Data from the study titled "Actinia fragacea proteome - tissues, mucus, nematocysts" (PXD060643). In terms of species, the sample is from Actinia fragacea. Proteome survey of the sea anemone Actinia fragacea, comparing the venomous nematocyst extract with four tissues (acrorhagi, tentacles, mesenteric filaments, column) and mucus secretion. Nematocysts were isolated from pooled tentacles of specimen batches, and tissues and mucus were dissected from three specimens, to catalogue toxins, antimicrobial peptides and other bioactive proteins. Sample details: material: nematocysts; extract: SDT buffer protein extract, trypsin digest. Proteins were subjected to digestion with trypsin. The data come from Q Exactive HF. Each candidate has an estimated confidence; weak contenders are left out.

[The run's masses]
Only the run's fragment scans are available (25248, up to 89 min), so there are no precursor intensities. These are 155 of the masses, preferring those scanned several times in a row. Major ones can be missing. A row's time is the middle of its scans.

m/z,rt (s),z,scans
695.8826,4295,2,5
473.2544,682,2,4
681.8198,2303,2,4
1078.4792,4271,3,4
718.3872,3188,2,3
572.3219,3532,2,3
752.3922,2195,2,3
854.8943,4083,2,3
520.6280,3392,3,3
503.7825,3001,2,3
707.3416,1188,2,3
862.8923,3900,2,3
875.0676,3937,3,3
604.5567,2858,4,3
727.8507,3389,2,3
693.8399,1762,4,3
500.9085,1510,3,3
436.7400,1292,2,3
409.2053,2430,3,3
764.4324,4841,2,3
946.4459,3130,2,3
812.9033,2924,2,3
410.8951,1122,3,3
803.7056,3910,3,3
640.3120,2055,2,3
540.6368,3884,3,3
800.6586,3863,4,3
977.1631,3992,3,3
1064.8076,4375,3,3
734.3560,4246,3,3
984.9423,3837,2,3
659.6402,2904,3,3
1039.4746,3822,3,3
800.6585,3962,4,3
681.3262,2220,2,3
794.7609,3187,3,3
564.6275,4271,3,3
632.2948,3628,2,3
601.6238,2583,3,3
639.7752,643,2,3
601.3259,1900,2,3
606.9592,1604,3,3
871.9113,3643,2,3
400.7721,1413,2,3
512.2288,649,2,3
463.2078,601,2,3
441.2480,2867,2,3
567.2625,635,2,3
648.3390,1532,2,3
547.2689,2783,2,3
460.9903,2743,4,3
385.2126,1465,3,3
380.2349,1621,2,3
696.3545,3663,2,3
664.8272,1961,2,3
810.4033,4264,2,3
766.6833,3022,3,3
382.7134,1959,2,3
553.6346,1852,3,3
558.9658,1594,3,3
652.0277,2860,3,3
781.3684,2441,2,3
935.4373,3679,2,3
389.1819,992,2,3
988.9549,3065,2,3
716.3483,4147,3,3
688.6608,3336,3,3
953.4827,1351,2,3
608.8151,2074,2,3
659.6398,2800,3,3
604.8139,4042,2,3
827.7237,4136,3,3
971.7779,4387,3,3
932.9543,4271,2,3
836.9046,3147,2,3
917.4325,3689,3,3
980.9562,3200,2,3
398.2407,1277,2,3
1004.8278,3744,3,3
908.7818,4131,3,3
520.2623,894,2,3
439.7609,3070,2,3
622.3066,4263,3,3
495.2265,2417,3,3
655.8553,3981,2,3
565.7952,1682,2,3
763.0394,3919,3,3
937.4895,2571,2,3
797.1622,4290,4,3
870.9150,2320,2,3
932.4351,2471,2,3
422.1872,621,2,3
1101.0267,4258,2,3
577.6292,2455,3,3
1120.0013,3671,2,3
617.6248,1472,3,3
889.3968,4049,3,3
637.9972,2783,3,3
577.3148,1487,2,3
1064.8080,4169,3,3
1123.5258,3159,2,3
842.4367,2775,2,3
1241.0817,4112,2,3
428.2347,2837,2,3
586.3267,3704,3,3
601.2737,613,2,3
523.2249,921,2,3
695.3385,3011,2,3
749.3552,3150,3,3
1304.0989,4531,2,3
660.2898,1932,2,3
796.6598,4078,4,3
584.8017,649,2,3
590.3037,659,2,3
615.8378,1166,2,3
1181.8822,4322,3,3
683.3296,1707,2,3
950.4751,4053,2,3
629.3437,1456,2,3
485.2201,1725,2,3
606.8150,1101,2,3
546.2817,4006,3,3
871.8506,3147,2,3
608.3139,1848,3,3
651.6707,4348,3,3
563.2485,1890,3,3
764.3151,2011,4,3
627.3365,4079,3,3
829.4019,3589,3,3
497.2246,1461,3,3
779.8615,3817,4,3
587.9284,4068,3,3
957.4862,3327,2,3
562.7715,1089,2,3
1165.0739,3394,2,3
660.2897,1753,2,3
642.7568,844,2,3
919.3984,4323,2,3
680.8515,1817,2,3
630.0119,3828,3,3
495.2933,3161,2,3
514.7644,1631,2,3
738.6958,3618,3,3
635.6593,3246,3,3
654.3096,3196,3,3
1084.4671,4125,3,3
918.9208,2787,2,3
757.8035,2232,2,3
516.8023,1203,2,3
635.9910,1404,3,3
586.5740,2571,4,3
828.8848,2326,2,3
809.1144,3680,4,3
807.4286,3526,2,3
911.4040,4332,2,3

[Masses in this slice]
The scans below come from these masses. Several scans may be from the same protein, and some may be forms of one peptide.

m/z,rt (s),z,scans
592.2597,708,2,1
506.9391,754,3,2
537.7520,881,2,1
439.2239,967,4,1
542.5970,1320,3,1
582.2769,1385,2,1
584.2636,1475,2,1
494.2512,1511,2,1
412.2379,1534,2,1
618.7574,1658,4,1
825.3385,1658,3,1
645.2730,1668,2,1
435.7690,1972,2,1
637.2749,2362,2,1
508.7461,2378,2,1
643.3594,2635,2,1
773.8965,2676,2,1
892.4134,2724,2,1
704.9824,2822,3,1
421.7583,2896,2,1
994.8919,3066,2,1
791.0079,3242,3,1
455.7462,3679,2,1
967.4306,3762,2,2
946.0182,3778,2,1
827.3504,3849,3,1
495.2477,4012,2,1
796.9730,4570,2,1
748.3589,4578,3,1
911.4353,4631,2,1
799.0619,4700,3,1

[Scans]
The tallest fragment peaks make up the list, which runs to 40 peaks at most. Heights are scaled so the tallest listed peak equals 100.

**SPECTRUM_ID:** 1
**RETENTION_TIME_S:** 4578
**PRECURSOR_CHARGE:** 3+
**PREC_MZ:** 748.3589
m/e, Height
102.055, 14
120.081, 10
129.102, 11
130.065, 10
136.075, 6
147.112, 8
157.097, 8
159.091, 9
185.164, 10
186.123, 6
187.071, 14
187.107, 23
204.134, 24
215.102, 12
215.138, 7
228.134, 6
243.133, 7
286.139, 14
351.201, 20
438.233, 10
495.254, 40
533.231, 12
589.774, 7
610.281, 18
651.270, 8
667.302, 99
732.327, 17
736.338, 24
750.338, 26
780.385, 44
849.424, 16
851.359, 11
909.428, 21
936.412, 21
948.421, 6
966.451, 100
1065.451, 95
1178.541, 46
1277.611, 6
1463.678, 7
Peptide candidates:
- DVDPHSVWEIVGELGDGSFGK, 99%
Source protein: STE20-like serine/threonine-protein kinase isoform X1 (LOC116304580, A0A6P8IVR7, Actinia tenebrosa)
Ions assigned:
966.451	y10
667.302	y7
1065.451	b9
1178.541	b10
780.385	y8
495.254	y5
750.338	b7
736.338	int. PHSVWE
204.134	y2
187.107	a2
909.428	y9
936.412	b8
351.201	y3
610.281	y6
732.327	b7-H2O
102.055	E immonium
286.139	int. VGE
187.071	int. GE
215.102	b2
533.231	b9(2+)
129.102	y1-H2O
438.233	y4
120.081	F immonium
159.091	W immonium
651.270	b6
147.112	y1
157.097	int. VG
589.774	b10(2+)
243.133	int. EI
1463.678	b13
215.138	int. EI-CO
1277.611	b11
186.123	y2-H2O

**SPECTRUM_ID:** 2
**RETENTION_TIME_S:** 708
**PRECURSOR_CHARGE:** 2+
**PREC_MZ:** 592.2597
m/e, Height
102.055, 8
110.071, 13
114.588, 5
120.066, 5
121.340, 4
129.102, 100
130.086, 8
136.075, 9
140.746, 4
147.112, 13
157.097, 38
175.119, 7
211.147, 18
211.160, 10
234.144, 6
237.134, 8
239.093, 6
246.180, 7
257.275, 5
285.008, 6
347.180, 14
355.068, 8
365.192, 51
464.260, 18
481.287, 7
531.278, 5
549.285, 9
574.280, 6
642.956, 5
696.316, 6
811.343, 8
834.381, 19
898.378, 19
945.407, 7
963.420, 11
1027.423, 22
Peptide candidates:
- GVESDM(ox)SSEVK, 99%
Source protein: heme oxygenase (biliverdin-producing) (LOC116298139, A0A6P8I4I4, Actinia tenebrosa)
Ions assigned:
129.102	a2
157.097	b2
1027.423	y9
834.381	y8-CH4SO
898.378	y8
147.112	y1
963.420	y9-CH4SO
549.285	y5
102.055	E immonium
130.086	y1-NH3
811.343	y7
246.180	y2
696.316	y6
531.278	y5-H2O

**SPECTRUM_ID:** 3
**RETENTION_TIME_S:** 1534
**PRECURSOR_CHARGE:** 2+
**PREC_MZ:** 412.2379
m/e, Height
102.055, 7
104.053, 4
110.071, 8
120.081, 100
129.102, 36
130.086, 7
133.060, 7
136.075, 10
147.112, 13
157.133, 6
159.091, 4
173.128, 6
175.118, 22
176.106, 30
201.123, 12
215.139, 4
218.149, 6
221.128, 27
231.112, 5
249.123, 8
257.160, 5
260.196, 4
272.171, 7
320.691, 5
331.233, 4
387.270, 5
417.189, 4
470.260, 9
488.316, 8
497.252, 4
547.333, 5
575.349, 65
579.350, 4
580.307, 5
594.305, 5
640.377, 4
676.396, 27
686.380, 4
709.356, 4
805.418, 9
Peptide candidates:
- FTSTLVR, 98%
Source protein: Uncharacterized protein LOC116306096 (LOC116306096, A0A6P8IX92, Actinia tenebrosa)
Ions assigned:
120.081	F immonium
575.349	y5
221.128	a2
676.396	y6
175.118	y1
488.316	y4
249.123	b2
231.112	b2-H2O
387.270	y3
257.160	y2-NH3
215.139	int. TL

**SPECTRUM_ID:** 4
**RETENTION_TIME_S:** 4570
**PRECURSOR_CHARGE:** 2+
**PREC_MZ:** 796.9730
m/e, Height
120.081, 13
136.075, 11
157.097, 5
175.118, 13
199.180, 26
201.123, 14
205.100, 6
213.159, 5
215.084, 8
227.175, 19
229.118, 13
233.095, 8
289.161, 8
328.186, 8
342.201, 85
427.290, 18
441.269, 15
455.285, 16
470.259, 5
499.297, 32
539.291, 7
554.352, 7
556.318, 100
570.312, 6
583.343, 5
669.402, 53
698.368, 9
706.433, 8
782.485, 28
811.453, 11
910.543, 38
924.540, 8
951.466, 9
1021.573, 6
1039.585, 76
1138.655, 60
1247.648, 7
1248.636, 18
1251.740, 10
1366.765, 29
Peptide candidates:
- LLDIVEQLIGPNIR, 99%
Source protein: Uncharacterized protein LOC116306096 (LOC116306096, A0A6P8IX92, Actinia tenebrosa)
Ions assigned:
556.318	y5
342.201	b3
1039.585	y9
1138.655	y10
669.402	y6
910.543	y8
499.297	y4
1366.765	y12
782.485	y7
199.180	a2
227.175	b2
427.290	a4
455.285	b4
441.269	int. LDIV
201.123	int. LD-CO
229.118	int. LD
175.118	y1
811.453	b7
1251.740	y11
328.186	int. DIV
924.540	b8
554.352	b5
539.291	y5-NH3
1021.573	y9-H2O
213.159	int. IV
470.259	int. IVEQ

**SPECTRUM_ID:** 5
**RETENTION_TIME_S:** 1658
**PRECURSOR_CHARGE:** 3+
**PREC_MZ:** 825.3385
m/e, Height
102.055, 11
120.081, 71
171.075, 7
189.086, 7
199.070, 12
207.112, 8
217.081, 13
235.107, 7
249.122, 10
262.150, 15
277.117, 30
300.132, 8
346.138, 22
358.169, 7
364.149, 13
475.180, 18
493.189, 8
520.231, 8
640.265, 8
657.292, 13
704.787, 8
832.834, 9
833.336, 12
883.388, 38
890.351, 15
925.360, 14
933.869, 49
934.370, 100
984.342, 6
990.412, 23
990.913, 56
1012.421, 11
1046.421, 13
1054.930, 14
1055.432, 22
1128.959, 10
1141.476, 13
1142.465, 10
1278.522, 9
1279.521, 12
Peptide candidates:
- ESFEISDQEEHEEPEHEESR at M+2, 99%
Source protein: Sodium/calcium exchanger NCL1-like isoform X1 (LOC116296137, A0A6P8I4W2, Actinia tenebrosa)
Ions assigned:
934.370	y15(2+)+i
120.081	F immonium
990.913	y16(2+)+i
933.869	y15(2+)
883.388	y7
277.117	int. FE
990.412	y16(2+)
346.138	b3-H2O
1055.432	y17(2+)+i
475.180	b4-H2O
890.351	y14(2+)
262.150	y2
925.360	y15-NH3(2+)
1054.930	y17(2+)
657.292	y5
364.149	b3
1046.421	y17-NH3(2+)
217.081	b2
1141.476	y9
199.070	b2-H2O
1279.521	y10+i
833.336	y13(2+)+i
102.055	a1
1012.421	y8
249.122	int. FE-CO
1278.522	y10
832.834	y13(2+)
207.112	int. SF-CO
493.189	b4
520.231	y4
640.265	y5-NH3
189.086	a2
235.107	int. SF

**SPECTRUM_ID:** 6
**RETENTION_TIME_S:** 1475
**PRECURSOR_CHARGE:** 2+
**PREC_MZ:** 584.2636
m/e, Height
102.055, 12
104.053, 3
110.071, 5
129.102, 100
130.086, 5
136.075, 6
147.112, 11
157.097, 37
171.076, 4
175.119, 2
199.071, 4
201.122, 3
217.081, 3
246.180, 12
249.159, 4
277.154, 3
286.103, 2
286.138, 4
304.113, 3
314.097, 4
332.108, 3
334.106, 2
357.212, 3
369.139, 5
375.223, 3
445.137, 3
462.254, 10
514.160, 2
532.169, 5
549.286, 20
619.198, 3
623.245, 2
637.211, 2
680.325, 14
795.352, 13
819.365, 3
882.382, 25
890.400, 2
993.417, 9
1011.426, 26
Compared with scan 2, the neutral mass is about 15.99 Da lighter. Recurring here: that scan's b2, y1, y2 and y5. Moved by the same mass: that scan's y6 to 680.325, y7 to 795.352, y8 to 882.382, y9 to 1011.426.
Peptide candidates:
- GVESDMSSEVK, 99%
Source protein: heme oxygenase (biliverdin-producing) (LOC116298139, A0A6P8I4I4, Actinia tenebrosa)
Ions assigned:
129.102	a2
157.097	b2
1011.426	y9
882.382	y8
549.286	y5
680.325	y6
795.352	y7
102.055	E immonium
246.180	y2
147.112	y1
462.254	y4
993.417	y9-H2O
130.086	y1-NH3
199.071	int. ES-H2O
314.097	int. ESD-H2O
286.138	b3
217.081	int. ES
357.212	y3-H2O
304.113	int. SSE
375.223	y3
104.053	M immonium
332.108	int. ESD
286.103	int. SSE-H2O
334.106	int. SDM

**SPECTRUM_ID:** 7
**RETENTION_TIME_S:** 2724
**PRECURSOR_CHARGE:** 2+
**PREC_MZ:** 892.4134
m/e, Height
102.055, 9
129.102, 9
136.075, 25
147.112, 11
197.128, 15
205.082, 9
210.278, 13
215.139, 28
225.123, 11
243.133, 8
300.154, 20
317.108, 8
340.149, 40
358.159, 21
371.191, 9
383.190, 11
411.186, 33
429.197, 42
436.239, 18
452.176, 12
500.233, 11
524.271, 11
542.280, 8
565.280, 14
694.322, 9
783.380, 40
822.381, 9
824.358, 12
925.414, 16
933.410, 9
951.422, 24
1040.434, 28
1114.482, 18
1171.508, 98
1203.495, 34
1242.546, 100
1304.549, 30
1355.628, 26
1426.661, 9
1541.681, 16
Peptide candidates:
- EIDALAGYEQEESTTK, 99%
Source protein: heme oxygenase (biliverdin-producing) (LOC116298139, A0A6P8I4I4, Actinia tenebrosa)
Ions assigned:
1242.546	y11
1171.508	y10
429.197	b4
340.149	b3-H2O
411.186	b4-H2O
215.139	a2
1355.628	y12
136.075	Y immonium
951.422	y8
358.159	b3
300.154	int. IDA
1114.482	y9
436.239	y4
1541.681	y14
565.280	y5
524.271	b5-H2O
147.112	y1
225.123	b2-H2O
371.191	int. DALA
129.102	y1-H2O
102.055	a1
933.410	y8-H2O
694.322	y6
1426.661	y13
822.381	y7
243.133	b2
542.280	b5
Probable co-eluting peptide: SDGGYTYDTSDMC(cam)ALK, charge 2, m/z 892.36; its peaks: b4 317.108, y7 824.358, y8 925.414, y9 1040.434, y10 1203.495, y11 1304.549

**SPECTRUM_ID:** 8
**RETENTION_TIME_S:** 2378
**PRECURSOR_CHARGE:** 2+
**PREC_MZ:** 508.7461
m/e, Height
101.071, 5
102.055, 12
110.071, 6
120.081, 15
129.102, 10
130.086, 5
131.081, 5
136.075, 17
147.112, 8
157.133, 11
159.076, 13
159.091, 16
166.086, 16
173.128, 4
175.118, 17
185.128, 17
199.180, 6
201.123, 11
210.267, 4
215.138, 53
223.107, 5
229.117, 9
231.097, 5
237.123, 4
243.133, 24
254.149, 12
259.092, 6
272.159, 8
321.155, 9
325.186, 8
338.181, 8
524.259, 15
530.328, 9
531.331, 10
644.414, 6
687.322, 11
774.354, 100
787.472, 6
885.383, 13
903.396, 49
Peptide candidates:
- IESYWYR, 99%
Source protein: heme oxygenase (biliverdin-producing) (LOC116298139, A0A6P8I4I4, Actinia tenebrosa)
Ions assigned:
774.354	y5
215.138	a2
903.396	y6
243.133	b2
175.118	y1
136.075	Y immonium
159.091	W immonium
524.259	y3
885.383	y6-H2O
102.055	E immonium
687.322	y4
321.155	y2-NH3
338.181	y2

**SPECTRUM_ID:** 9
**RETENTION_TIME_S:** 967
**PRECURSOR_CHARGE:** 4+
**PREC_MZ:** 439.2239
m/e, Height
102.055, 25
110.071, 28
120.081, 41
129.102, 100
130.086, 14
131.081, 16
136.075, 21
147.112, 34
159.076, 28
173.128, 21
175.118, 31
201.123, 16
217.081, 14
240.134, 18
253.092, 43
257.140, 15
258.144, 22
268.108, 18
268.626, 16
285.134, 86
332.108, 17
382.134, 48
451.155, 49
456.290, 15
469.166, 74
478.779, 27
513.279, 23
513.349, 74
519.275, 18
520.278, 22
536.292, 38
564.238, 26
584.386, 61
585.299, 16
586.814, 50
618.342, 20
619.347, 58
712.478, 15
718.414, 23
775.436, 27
Peptide candidates:
- DHESITDDEKAPLRK, 99%
Source protein: Sodium/calcium exchanger NCL1-like isoform X1 (LOC116296137, A0A6P8I4W2, Actinia tenebrosa)
Ions assigned:
129.102	y1-H2O
513.349	y4
469.166	b4
584.386	y5
586.814	y10(2+)
451.155	b4-H2O
382.134	b3
253.092	b2
536.292	y9(2+)
147.112	y1
110.071	H immonium
478.779	y8(2+)
564.238	b5-H2O
102.055	E immonium
258.144	int. EK
173.128	int. SI-CO
240.134	int. EK-H2O
332.108	int. TDD
201.123	int. SI
712.478	y6
130.086	y1-NH3
217.081	int. ES

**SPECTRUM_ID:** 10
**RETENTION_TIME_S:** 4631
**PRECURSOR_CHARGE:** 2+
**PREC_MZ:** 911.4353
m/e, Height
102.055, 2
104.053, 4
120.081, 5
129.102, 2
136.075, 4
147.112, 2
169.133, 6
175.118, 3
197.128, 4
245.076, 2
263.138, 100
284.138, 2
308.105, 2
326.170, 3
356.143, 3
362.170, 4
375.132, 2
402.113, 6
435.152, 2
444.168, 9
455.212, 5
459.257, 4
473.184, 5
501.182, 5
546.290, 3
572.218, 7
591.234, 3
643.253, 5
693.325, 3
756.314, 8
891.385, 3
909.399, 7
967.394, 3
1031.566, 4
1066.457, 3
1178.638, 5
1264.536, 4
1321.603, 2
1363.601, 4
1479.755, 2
Peptide candidates:
- VFDLAM(ox)TDPEEVPVPF, 90%
Source protein: b(0,+)-type amino acid transporter 1 (LOC116299082, A0A6P8I8I9, Actinia tenebrosa)
Ions assigned:
263.138	y2
909.399	b8
169.133	int. VP-CO
455.212	int. PEEV
120.081	F immonium
1264.536	b11
459.257	y4
362.170	b3
197.128	int. VP
1363.601	b12
104.053	M immonium
326.170	int. EVP
693.325	b6
546.290	b5
891.385	b8-H2O
356.143	int. PEE
435.152	int. AM(ox)TD
102.055	E immonium

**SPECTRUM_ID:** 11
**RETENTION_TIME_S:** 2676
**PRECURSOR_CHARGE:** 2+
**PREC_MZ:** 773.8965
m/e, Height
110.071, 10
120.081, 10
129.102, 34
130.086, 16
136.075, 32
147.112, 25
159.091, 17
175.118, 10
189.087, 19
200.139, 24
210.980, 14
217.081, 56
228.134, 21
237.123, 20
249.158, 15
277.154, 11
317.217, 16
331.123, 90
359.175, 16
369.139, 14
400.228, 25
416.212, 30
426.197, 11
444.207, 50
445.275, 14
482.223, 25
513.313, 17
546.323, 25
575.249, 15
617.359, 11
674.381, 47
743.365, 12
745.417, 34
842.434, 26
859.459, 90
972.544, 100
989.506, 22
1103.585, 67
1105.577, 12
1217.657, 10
Peptide candidates:
- SENLMINAGATQGLK, 99%
Source protein: Uncharacterized protein YER152C-like (LOC116300198, A0A6P8IBV4, Actinia tenebrosa)
Ions assigned:
972.544	y10
859.459	y9
331.123	b3
1103.585	y11
217.081	b2
444.207	b4
674.381	y7
129.102	y1-H2O
745.417	y8
416.212	a4
842.434	y9-NH3
546.323	y5
147.112	y1
200.139	int. NL-CO
228.134	int. NL
189.087	a2
359.175	int. NLM
130.086	y1-NH3
317.217	y3
575.249	b5
445.275	y4
617.359	y6
426.197	b4-H2O

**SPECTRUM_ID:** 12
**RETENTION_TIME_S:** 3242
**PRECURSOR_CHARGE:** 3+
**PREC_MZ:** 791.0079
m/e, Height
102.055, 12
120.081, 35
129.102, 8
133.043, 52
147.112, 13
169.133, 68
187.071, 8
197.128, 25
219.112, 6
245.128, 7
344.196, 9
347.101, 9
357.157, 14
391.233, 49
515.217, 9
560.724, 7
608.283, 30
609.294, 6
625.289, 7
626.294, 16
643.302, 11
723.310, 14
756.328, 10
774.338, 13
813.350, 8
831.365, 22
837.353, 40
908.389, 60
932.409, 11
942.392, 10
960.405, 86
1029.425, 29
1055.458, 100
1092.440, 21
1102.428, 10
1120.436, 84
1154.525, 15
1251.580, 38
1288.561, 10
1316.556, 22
Peptide candidates:
- ELREDMGEC(cam)PVFANDGC(cam)PFK, 99%
Source protein: heme oxygenase (biliverdin-producing) (LOC116298139, A0A6P8I4I4, Actinia tenebrosa)
Ions assigned:
1055.458	y9
960.405	b8
1120.436	b9
169.133	int. PV-CO
908.389	y8
133.043	C(cam) immonium
391.233	y3
837.353	y7
1251.580	y11
120.081	F immonium
608.283	y5
197.128	int. PV
831.365	b7
1316.556	b11
1092.440	a9
626.294	y11(2+)
1154.525	y10
357.157	int. C(cam)PV
723.310	y6
147.112	y1
774.338	b6
102.055	a1
643.302	b5
932.409	a8
942.392	b8-H2O
756.328	b6-H2O
1102.428	b9-H2O
1288.561	a11
347.101	int. GEC(cam)
344.196	int. PVF
187.071	int. GE
129.102	y1-H2O
813.350	b7-H2O
245.128	int. PF
560.724	b9(2+)
625.289	b5-H2O
219.112	int. FA

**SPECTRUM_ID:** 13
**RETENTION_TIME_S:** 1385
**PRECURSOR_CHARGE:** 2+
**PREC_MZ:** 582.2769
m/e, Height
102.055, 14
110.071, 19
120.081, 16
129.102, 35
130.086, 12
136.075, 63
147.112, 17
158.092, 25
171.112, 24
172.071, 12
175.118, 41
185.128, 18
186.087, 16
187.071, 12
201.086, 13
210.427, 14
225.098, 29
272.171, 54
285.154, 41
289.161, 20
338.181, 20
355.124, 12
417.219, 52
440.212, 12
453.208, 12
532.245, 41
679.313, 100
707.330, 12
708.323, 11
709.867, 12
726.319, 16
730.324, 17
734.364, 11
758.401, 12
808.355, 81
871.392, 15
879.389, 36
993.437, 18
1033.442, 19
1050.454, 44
Peptide candidates:
- LGNAEFDQGGR, 99%
Source protein: Synembryn-A-like (LOC116297492, A0A6P8I1D7, Actinia tenebrosa)
Ions assigned:
679.313	y6
808.355	y7
417.219	y4
1050.454	y10
285.154	b3
532.245	y5
175.118	y1
879.389	y8
158.092	y1-NH3
171.112	b2
338.181	b4-H2O
289.161	y3
993.437	y9
186.087	int. NA
120.081	F immonium
102.055	E immonium
201.086	int. AE
172.071	int. GN

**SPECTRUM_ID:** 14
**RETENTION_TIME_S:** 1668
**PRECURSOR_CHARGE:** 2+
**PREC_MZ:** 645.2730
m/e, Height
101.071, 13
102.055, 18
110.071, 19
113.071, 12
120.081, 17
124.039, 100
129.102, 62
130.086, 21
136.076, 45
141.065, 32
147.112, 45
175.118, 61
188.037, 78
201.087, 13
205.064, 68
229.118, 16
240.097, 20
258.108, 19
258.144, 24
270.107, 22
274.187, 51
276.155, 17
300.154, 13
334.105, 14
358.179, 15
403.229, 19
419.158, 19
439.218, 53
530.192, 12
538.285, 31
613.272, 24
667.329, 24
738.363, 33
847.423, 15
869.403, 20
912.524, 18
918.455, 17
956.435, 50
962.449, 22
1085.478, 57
Peptide candidates:
- GM(ox)ESMAEVYEK, 99%
Source protein: heme oxygenase (biliverdin-producing) (LOC116298139, A0A6P8I4I4, Actinia tenebrosa)
Ions assigned:
205.064	b2
129.102	y1-H2O
1085.478	y9
439.218	y3
956.435	y8
147.112	y1
136.076	Y immonium
738.363	y6
141.065	b2-CH4SO
538.285	y4
258.144	y2-H2O
613.272	prec-CH4SO(2+)
667.329	y5
270.107	b3-CH4SO
130.086	y1-NH3
869.403	y7
419.158	int. ESMA
102.055	E immonium
276.155	y2
229.118	int. EV
334.105	b3
300.154	int. AEV
201.087	int. AE

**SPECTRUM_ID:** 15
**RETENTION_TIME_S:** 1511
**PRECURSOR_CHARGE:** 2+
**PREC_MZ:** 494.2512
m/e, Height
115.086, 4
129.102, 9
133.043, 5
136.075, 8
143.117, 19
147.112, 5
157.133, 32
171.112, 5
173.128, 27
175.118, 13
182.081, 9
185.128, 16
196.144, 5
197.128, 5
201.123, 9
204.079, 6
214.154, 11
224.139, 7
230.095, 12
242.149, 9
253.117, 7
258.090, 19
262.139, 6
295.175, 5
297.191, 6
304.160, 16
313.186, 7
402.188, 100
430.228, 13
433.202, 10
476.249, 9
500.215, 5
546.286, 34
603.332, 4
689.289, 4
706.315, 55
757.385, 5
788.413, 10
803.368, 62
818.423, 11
Peptide candidates:
- LAPC(cam)LEER, 99%
Source protein: Sodium/calcium exchanger NCL1-like isoform X1 (LOC116296137, A0A6P8I4W2, Actinia tenebrosa)
Ions assigned:
402.188	y6(2+)
803.368	y6
706.315	y5
546.286	y4
157.133	a2
258.090	int. PC(cam)
304.160	y2
185.128	b2
175.118	y1
230.095	int. PC(cam)-CO
433.202	y3
133.043	C(cam) immonium
500.215	int. PC(cam)LE
689.289	y5-NH3

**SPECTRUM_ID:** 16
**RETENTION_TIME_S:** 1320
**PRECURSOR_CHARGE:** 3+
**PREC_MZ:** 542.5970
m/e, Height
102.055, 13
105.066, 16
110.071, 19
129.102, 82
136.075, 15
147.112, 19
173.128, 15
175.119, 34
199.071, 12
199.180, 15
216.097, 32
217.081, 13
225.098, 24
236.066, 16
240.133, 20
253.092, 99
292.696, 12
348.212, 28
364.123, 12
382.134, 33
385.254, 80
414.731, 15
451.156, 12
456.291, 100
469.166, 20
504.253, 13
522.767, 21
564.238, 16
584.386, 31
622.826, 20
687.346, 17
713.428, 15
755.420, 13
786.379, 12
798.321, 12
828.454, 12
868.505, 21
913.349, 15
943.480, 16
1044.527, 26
Compared with scan 9, the neutral mass is about 128.10 Da lighter. The peaks in common include scan 9's b2, b3 and b4. Moved by the same mass, divided by the ion's charge: scan 9's y4 to 385.254 (y3 here), y5 to 456.291 (y4 here), y6 to 584.386 (y5 here), y8(2+) to 414.731 (y7(2+) here), y10(2+) to 522.767 (y9(2+) here).
Peptide candidates:
- DHESITDDEKAPLR, 99%
Source protein: Sodium/calcium exchanger NCL1-like isoform X1 (LOC116296137, A0A6P8I4W2, Actinia tenebrosa)
Ions assigned:
456.291	y4
253.092	b2
385.254	y3
175.119	y1
382.134	b3
584.386	y5
348.212	y6-H2O(2+)
1044.527	y9
225.098	a2
522.767	y9(2+)
469.166	b4
622.826	y11(2+)
110.071	H immonium
687.346	y12(2+)
943.480	y8
564.238	b5-H2O
414.731	y7(2+)
913.349	b8
713.428	y6
102.055	E immonium
217.081	int. ES
504.253	y13(3+)
828.454	y7
451.156	b4-H2O
292.696	y5(2+)
798.321	b7
199.071	int. ES-H2O
364.123	b3-H2O

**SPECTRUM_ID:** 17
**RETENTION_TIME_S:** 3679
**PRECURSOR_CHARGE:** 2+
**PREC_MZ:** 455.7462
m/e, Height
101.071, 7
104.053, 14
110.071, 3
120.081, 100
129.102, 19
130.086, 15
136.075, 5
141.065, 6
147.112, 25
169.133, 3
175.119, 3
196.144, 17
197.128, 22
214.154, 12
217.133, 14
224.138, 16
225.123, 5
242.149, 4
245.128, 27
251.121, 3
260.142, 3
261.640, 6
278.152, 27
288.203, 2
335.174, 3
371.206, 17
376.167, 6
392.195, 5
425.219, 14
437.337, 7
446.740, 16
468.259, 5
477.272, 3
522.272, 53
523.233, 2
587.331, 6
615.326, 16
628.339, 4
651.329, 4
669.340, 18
Peptide candidates:
- QLFPFMK, 99%
Source protein: STE20-like serine/threonine-protein kinase isoform X1 (LOC116304580, A0A6P8IVR7, Actinia tenebrosa)
Ions assigned:
120.081	F immonium
522.272	y4
245.128	int. FP
278.152	y2
147.112	y1
129.102	y1-H2O
669.340	y5
371.206	b3-H2O
615.326	b5-H2O
446.740	prec-H2O(2+)
224.138	b2-H2O
130.086	y1-NH3
217.133	int. FP-CO
104.053	M immonium
425.219	y3
214.154	a2
101.071	a1
376.167	int. PFM
261.640	y4(2+)
392.195	int. FPF
468.259	b4-H2O
225.123	b2-NH3
242.149	b2
260.142	y2-H2O
335.174	y5(2+)
523.233	int. FPFM

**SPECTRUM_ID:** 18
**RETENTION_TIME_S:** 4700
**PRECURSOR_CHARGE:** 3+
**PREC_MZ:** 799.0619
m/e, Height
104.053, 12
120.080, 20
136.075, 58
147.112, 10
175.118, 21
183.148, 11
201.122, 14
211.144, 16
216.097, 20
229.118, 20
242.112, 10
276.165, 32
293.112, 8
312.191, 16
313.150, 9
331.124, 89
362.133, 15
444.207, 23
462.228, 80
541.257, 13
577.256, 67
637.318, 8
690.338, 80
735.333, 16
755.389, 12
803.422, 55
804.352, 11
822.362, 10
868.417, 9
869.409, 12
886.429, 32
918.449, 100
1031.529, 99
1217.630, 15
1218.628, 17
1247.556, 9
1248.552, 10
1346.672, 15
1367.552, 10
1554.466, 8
Peptide candidates:
- TNDLPITMYESVIDLIDGETR, 99%
Source protein: COP9 signalosome complex subunit 6 (LOC116291659, A0A6P8HPW2, Actinia tenebrosa)
Ions assigned:
918.449	y8
1031.529	y9
331.124	b3
690.338	y6
462.228	y4
577.256	y5
136.075	Y immonium
803.422	y7
886.429	b8
276.165	y2
444.207	b4
175.118	y1
216.097	b2
229.118	int. DL
1218.628	y11+i
312.191	int. PIT
211.144	int. LP
735.333	int. PITMYE
1346.672	y12
1217.630	y11
201.122	int. DL-CO
541.257	b5
104.053	M immonium
755.389	b7
869.409	b8-NH3
183.148	int. LP-CO
1248.552	b11-H2O+i
868.417	b8-H2O
1247.556	b11-H2O
293.112	int. YE
637.318	b6-NH3

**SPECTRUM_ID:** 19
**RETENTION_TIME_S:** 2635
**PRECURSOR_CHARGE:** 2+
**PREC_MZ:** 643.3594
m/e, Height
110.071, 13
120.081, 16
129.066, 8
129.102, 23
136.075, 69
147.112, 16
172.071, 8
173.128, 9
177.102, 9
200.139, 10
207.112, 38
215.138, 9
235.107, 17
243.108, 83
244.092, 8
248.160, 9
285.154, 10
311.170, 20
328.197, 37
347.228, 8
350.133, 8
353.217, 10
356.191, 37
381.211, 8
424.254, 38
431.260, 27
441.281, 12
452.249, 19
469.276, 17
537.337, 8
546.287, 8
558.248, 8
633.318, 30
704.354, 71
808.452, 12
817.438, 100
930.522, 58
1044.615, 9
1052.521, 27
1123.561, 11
Peptide candidates:
- AGNLLLASDGNIK, 99%
Source protein: STE20-like serine/threonine-protein kinase isoform X1 (LOC116304580, A0A6P8IVR7, Actinia tenebrosa)
Ions assigned:
817.438	y8
243.108	b3
704.354	y7
930.522	y9
356.191	b4
328.197	a4
633.318	y6
431.260	y4
129.102	y1-H2O
452.249	b5-NH3
469.276	b5
147.112	y1
441.281	a5
285.154	int. GNL
546.287	y5
129.066	b2
172.071	int. GN

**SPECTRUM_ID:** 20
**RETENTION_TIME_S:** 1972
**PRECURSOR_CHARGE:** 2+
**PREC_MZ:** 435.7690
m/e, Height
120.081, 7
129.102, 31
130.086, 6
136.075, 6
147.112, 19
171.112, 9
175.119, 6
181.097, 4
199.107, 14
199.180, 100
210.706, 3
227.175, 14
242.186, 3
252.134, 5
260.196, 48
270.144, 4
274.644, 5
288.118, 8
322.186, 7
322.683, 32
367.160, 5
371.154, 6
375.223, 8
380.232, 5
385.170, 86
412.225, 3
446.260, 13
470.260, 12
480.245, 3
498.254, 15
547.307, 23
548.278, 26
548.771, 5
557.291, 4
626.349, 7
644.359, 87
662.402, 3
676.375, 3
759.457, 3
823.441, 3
Peptide candidates:
- LIPTADIK, 99%
Source protein: heme oxygenase (biliverdin-producing) (LOC116298139, A0A6P8I4I4, Actinia tenebrosa)
Ions assigned:
199.180	a2
644.359	y6
385.170	int. PTAD
260.196	y2
322.683	y6(2+)
129.102	y1-H2O
547.307	y5
147.112	y1
498.254	int. PTADI
227.175	b2
199.107	int. PT
446.260	y4
171.112	int. PT-CO
375.223	y3
288.118	int. TAD
626.349	y6-H2O
130.086	y1-NH3
252.134	int. PTA-H2O
270.144	int. PTA
181.097	int. PT-H2O
242.186	y2-H2O

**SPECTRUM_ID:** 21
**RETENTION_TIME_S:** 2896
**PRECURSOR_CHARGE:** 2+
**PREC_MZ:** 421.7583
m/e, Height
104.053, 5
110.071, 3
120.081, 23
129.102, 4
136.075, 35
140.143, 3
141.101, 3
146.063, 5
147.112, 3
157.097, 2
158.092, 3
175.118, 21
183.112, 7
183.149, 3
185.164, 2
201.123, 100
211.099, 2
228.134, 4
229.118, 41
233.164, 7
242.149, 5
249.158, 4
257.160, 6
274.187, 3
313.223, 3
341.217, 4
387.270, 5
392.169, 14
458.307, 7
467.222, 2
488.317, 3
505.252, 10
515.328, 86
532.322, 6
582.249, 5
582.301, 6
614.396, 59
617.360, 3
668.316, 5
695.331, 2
Peptide candidates:
- DLVGAIVR, 99%
Source protein: Protein mab-21-like 2 (LOC116286301, A0A6P8GYP4, Actinia tenebrosa)
Ions assigned:
201.123	a2
515.328	y5
614.396	y6
229.118	b2
175.118	y1
458.307	y4
257.160	y2-NH3
387.270	y3
242.149	int. GAI
341.217	int. LVGA
129.102	int. VG-CO
228.134	int. VGA
274.187	y2
158.092	y1-NH3
157.097	int. VG

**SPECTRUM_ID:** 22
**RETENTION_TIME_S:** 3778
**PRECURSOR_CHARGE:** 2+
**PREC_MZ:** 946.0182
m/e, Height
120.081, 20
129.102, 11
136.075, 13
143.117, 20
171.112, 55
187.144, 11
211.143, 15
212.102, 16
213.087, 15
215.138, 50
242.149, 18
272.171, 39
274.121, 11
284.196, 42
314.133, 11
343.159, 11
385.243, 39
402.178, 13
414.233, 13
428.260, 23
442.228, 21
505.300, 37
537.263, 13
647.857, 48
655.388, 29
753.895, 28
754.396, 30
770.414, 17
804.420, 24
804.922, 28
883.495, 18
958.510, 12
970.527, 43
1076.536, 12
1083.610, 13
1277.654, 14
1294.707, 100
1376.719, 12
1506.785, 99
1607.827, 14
Peptide candidates:
- AVITPDPNLSIDQVGVPR, 99%
Source protein: DNA-directed RNA polymerase subunit (LOC116295526, A0A6P8I321, Actinia tenebrosa)
Ions assigned:
1294.707	y12
1506.785	y14
171.112	b2
215.138	int. IT
647.857	y12(2+)
970.527	y9
284.196	b3
385.243	b4
272.171	y2
754.396	y14(2+)+i
655.388	y6
804.922	y15(2+)+i
753.895	y14(2+)
804.420	y15(2+)
428.260	y4
143.117	a2
883.495	y8
770.414	y7
212.102	int. PN
213.087	int. PD
1607.827	y15
1083.610	y10
537.263	int. PDPNL
187.144	int. IT-CO
314.133	int. TPD
343.159	int. DQV

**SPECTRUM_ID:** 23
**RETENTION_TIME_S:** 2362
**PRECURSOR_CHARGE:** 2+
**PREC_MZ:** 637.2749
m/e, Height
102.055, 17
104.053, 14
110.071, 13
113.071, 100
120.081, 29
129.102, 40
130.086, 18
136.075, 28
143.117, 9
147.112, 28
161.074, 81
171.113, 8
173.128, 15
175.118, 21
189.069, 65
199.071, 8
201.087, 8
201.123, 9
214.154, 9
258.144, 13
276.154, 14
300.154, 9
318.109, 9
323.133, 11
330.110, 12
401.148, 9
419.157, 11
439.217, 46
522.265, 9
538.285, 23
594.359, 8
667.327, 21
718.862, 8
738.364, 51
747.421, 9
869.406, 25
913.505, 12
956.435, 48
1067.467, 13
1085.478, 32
Against scan 14, the neutral mass is about 16.00 Da lighter. Shared peaks include scan 14's y2, y3, y4, y5, y6, y7, y8 and y9. Shifted by that mass: scan 14's b2 to 189.069, b3 to 318.109.
Peptide candidates:
- GMESMAEVYEK, 99%
Source protein: heme oxygenase (biliverdin-producing) (LOC116298139, A0A6P8I4I4, Actinia tenebrosa)
Ions assigned:
161.074	a2
189.069	b2
738.364	y6
956.435	y8
439.217	y3
129.102	y1-H2O
1085.478	y9
147.112	y1
136.075	Y immonium
869.406	y7
538.285	y4
667.327	y5
130.086	y1-NH3
102.055	E immonium
104.053	M immonium
276.154	y2
1067.467	y9-H2O
258.144	y2-H2O
419.157	int. ESMA
300.154	int. AEV
318.109	b3
201.087	int. AE

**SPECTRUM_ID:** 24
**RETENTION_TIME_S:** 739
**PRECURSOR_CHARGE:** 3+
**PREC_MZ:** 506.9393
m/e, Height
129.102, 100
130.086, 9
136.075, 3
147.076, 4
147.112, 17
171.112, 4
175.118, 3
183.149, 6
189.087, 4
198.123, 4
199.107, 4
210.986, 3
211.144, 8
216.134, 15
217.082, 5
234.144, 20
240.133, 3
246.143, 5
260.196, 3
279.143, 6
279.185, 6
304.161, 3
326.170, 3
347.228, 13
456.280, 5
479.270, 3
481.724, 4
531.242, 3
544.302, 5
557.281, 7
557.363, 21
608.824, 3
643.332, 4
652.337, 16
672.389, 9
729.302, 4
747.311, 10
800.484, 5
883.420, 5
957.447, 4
Peptide candidates:
- SKSEGTEKDPILSK, 99%
Source protein: Sodium/calcium exchanger NCL1-like isoform X1 (LOC116296137, A0A6P8I4W2, Actinia tenebrosa)
Ions assigned:
129.102	y1-H2O
557.363	y5
234.144	y2
147.112	y1
652.337	y12(2+)
216.134	b2
347.228	y3
130.086	y1-NH3
672.389	y6
211.144	int. PI
183.149	int. PI-CO
279.185	y5(2+)
544.302	y10(2+)
800.484	y7
217.082	int. SE
643.332	b12(2+)
189.087	int. SE-CO
198.123	b2-H2O
481.724	b9(2+)
199.107	b2-NH3
326.170	int. DPI
608.824	y11(2+)

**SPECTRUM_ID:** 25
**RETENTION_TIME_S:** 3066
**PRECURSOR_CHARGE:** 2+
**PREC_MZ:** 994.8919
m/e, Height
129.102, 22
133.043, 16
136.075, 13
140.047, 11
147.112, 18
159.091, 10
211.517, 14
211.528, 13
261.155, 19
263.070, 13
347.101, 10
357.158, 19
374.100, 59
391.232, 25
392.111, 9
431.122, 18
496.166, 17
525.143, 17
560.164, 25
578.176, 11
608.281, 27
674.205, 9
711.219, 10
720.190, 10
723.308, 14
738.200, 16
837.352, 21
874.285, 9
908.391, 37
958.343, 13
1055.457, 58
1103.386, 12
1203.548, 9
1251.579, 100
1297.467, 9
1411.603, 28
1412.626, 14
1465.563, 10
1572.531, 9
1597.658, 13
Against scan 12, this peptide measures about 382.23 Da lighter. Recurring here: scan 12's y1, y3, y5, y6, y7, y8, y9 and y11. Shifted by that mass: scan 12's b6 to 392.111 (b3 here), b8 to 578.176 (b5 here), b9 to 738.200 (b6 here).
Peptide candidates:
- EDM(ox)GEC(cam)PVFANDGC(cam)PFK, 99%
Source protein: heme oxygenase (biliverdin-producing) (LOC116298139, A0A6P8I4I4, Actinia tenebrosa)
Ions assigned:
1251.579	y11
374.100	b3-H2O
1055.457	y9
908.391	y8
1411.603	y12
608.281	y5
560.164	b5-H2O
391.232	y3
129.102	y1-H2O
837.352	y7
357.158	int. C(cam)PV
147.112	y1
431.122	b4-H2O
133.043	C(cam) immonium
738.200	b6
723.308	y6
1597.658	y14
263.070	int. DM(ox)
578.176	b5
720.190	b6-H2O
347.101	int. GEC(cam)
674.205	b6-CH4SO
392.111	b3

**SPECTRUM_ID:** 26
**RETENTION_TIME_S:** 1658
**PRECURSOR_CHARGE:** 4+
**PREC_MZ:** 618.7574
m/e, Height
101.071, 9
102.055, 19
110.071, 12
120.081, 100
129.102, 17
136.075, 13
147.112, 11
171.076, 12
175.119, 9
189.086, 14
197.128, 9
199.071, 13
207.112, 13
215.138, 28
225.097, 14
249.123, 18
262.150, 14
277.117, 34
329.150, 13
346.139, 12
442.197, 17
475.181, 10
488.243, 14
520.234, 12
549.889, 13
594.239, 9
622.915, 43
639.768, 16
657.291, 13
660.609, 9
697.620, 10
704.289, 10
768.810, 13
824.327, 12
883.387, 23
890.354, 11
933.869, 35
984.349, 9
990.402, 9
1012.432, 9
Peptide candidates:
- ESFEISDQEEHEEPEHEESR, 99%
Source protein: Sodium/calcium exchanger NCL1-like isoform X1 (LOC116296137, A0A6P8I4W2, Actinia tenebrosa)
Ions assigned:
120.081	F immonium
622.915	y15(3+)
933.869	y15(2+)
277.117	int. FE
883.387	y7
102.055	a1
249.123	int. FE-CO
442.197	y7(2+)
639.768	y10(2+)
189.086	a2
262.150	y2
199.071	b2-H2O
657.291	y5
768.810	y12(2+)
329.150	y5(2+)
520.234	y4
824.327	y13-NH3(2+)
110.071	H immonium
346.139	b3-H2O
890.354	y14(2+)
704.289	y11(2+)
475.181	b4-H2O
175.119	y1
1012.432	y8
660.609	y16(3+)
990.402	y16(2+)
101.071	Q immonium

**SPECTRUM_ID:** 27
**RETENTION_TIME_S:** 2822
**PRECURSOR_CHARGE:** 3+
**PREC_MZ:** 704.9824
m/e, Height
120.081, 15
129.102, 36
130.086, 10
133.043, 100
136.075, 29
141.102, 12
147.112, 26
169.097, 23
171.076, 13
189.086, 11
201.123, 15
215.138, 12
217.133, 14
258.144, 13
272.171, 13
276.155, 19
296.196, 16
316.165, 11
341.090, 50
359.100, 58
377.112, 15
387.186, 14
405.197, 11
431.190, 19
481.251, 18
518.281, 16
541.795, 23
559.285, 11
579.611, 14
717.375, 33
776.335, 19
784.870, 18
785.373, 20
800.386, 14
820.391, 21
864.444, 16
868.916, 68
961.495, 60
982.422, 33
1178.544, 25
Peptide candidates:
- ESC(cam)PAFDKGC(cam)PFAQIEEK, 99%
Source protein: heme oxygenase (biliverdin-producing) (LOC116298139, A0A6P8I4I4, Actinia tenebrosa)
Ions assigned:
133.043	C(cam) immonium
868.916	y15(2+)
961.495	y8
359.100	b3-H2O
129.102	y1-H2O
717.375	y6
147.112	y1
1178.544	y10
169.097	int. PA
820.391	y14(2+)
785.373	y13(2+)+i
431.190	int. PAFD
276.155	y2
481.251	y8(2+)
784.870	y13(2+)
518.281	y4
864.444	y7
377.112	b3
120.081	F immonium
579.611	y15(3+)
387.186	y3-H2O
258.144	y2-H2O
141.102	int. PA-CO
405.197	y3
316.165	int. PAF
559.285	int. PAFDK
189.086	a2
130.086	y1-NH3

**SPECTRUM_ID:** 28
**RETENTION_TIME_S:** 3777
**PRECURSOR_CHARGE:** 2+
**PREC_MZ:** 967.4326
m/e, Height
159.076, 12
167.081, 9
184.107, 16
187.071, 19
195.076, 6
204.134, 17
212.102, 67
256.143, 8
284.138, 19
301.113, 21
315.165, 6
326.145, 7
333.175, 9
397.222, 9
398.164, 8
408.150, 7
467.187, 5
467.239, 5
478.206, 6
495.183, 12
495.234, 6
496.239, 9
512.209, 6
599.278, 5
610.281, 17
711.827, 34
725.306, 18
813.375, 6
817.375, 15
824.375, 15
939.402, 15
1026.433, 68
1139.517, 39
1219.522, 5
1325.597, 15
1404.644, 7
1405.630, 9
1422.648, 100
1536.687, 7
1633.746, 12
Peptide candidates: no confident match

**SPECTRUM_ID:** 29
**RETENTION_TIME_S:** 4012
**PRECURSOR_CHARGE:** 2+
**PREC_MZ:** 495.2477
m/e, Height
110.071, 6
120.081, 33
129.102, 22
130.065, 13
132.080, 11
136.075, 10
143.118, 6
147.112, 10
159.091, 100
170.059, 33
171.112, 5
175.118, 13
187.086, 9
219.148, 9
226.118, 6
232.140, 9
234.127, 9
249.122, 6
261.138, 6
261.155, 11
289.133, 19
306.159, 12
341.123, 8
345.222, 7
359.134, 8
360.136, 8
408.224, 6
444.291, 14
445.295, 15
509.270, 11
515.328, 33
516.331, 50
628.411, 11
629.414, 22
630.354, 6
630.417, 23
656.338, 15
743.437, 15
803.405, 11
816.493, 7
Peptide candidates:
- WFFTFNK, 99%
Source protein: Collagen triple helix repeat-containing protein 1-like isoform X1 (LOC116299075, A0A6P8I4T5, Actinia tenebrosa)
Ions assigned:
159.091	W immonium
120.081	F immonium
129.102	y1-H2O
656.338	y5
306.159	a2
803.405	y6
261.155	y2
509.270	y4
147.112	y1
408.224	y3
Probable co-eluting peptide: GDWLAVIGR, charge 2, m/z 493.77; its peaks: y1 175.118, y2 232.140, y3 345.222, b3 359.134, y4 444.291, y5 515.328, y6 628.411

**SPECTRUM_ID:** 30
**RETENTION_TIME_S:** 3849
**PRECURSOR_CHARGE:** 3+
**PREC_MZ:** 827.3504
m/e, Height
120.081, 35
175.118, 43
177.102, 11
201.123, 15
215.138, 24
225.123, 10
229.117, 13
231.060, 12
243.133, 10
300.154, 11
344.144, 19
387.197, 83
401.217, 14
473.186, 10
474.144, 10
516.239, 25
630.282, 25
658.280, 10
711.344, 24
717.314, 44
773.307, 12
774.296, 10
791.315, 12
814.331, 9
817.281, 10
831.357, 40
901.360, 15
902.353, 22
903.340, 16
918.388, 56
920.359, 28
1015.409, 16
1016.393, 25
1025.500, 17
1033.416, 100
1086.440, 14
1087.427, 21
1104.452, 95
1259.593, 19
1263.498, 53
Peptide candidates: no peptide assigned

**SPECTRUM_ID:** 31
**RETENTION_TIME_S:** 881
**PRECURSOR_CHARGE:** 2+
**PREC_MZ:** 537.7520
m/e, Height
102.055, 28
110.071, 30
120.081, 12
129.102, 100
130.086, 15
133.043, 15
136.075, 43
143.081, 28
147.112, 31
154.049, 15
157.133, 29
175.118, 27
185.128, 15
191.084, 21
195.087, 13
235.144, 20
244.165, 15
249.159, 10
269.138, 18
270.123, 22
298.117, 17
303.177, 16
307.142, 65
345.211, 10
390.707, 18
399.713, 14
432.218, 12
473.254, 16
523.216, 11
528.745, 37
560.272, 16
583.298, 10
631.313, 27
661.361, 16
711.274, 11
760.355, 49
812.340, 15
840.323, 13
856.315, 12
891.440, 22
Peptide candidates:
- QWEAQEQR, 99%
Source protein: STE20-like serine/threonine-protein kinase isoform X1 (LOC116304580, A0A6P8IVR7, Actinia tenebrosa)
Ions assigned:
760.355	y6
528.745	prec-H2O(2+)
102.055	E immonium
631.313	y5
175.118	y1
298.117	b2-NH3
560.272	y4
303.177	y2
432.218	y3

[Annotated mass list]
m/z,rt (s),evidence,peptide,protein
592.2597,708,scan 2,GVESDM(ox)SSEVK,heme oxygenase (biliverdin-producing) (A0A6P8I4I4)
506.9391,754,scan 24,SKSEGTEKDPILSK,Sodium/calcium exchanger NCL1-like isoform X1 (A0A6P8I4W2)
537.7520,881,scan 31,QWEAQEQR,STE20-like serine/threonine-protein kinase isoform X1 (A0A6P8IVR7)
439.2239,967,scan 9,DHESITDDEKAPLRK,Sodium/calcium exchanger NCL1-like isoform X1 (A0A6P8I4W2)
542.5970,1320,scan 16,DHESITDDEKAPLR,Sodium/calcium exchanger NCL1-like isoform X1 (A0A6P8I4W2)
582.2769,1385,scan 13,LGNAEFDQGGR,Synembryn-A-like (A0A6P8I1D7)
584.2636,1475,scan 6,GVESDMSSEVK,heme oxygenase (biliverdin-producing) (A0A6P8I4I4)
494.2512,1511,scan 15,LAPC(cam)LEER,Sodium/calcium exchanger NCL1-like isoform X1 (A0A6P8I4W2)
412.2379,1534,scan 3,FTSTLVR,Uncharacterized protein LOC116306096 (A0A6P8IX92)
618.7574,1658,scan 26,ESFEISDQEEHEEPEHEESR,Sodium/calcium exchanger NCL1-like isoform X1 (A0A6P8I4W2)
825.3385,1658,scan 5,ESFEISDQEEHEEPEHEESR at M+2,Sodium/calcium exchanger NCL1-like isoform X1 (A0A6P8I4W2)
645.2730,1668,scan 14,GM(ox)ESMAEVYEK,heme oxygenase (biliverdin-producing) (A0A6P8I4I4)
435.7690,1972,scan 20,LIPTADIK,heme oxygenase (biliverdin-producing) (A0A6P8I4I4)
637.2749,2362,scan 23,GMESMAEVYEK,heme oxygenase (biliverdin-producing) (A0A6P8I4I4)
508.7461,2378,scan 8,IESYWYR,heme oxygenase (biliverdin-producing) (A0A6P8I4I4)
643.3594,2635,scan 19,AGNLLLASDGNIK,STE20-like serine/threonine-protein kinase isoform X1 (A0A6P8IVR7)
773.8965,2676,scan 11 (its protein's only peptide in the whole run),SENLMINAGATQGLK,Uncharacterized protein YER152C-like (A0A6P8IBV4) (rests on one peptide)
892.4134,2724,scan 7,EIDALAGYEQEESTTK,heme oxygenase (biliverdin-producing) (A0A6P8I4I4)
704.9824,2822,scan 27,ESC(cam)PAFDKGC(cam)PFAQIEEK,heme oxygenase (biliverdin-producing) (A0A6P8I4I4)
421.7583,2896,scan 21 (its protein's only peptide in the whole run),DLVGAIVR,Protein mab-21-like 2 (A0A6P8GYP4) (rests on one peptide)
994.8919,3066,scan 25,EDM(ox)GEC(cam)PVFANDGC(cam)PFK,heme oxygenase (biliverdin-producing) (A0A6P8I4I4)
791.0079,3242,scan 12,ELREDMGEC(cam)PVFANDGC(cam)PFK,heme oxygenase (biliverdin-producing) (A0A6P8I4I4)
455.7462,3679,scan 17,QLFPFMK,STE20-like serine/threonine-protein kinase isoform X1 (A0A6P8IVR7)
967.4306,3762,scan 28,unknown,-
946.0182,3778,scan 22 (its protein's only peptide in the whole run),AVITPDPNLSIDQVGVPR,DNA-directed RNA polymerase subunit (A0A6P8I321) (rests on one peptide)
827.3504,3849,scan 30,unknown,-
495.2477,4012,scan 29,WFFTFNK,Collagen triple helix repeat-containing protein 1-like isoform X1 (A0A6P8I4T5)
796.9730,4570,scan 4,LLDIVEQLIGPNIR,Uncharacterized protein LOC116306096 (A0A6P8IX92)
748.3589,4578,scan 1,DVDPHSVWEIVGELGDGSFGK,STE20-like serine/threonine-protein kinase isoform X1 (A0A6P8IVR7)
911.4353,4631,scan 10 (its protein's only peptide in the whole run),VFDLAM(ox)TDPEEVPVPF,"b(0,+)-type amino acid transporter 1 (A0A6P8I8I9) (rests on one peptide)"
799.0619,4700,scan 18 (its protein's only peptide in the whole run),TNDLPITMYESVIDLIDGETR,COP9 signalosome complex subunit 6 (A0A6P8HPW2) (rests on one peptide)

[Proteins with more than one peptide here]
- Scans 1, 17, 19 and 31: 4 peptides of STE20-like serine/threonine-protein kinase isoform X1 (LOC116304580, A0A6P8IVR7, Actinia tenebrosa). These scans cover residues 6-12, 25-45, 156-168 and 775-782 of its 1179 residues.
- Scans 2, 6, 7, 8, 12, 14, 20, 23, 25 and 27: 8 peptides of heme oxygenase (biliverdin-producing) (LOC116298139, A0A6P8I4I4, Actinia tenebrosa). These scans cover residues 40-50, 96-121, 134-144, 174-193, 268-274 and 442-457 of its 530 residues.
- Scans 3 and 4: 2 peptides of Uncharacterized protein LOC116306096 (LOC116306096, A0A6P8IX92, Actinia tenebrosa). These scans cover residues 136-149 and 299-305 of its 345 residues.
- Scans 5, 9, 15, 16, 24 and 26: 5 peptides of Sodium/calcium exchanger NCL1-like isoform X1 (LOC116296137, A0A6P8I4W2, Actinia tenebrosa). These scans cover residues 49-56 and 324-372 of its 537 residues.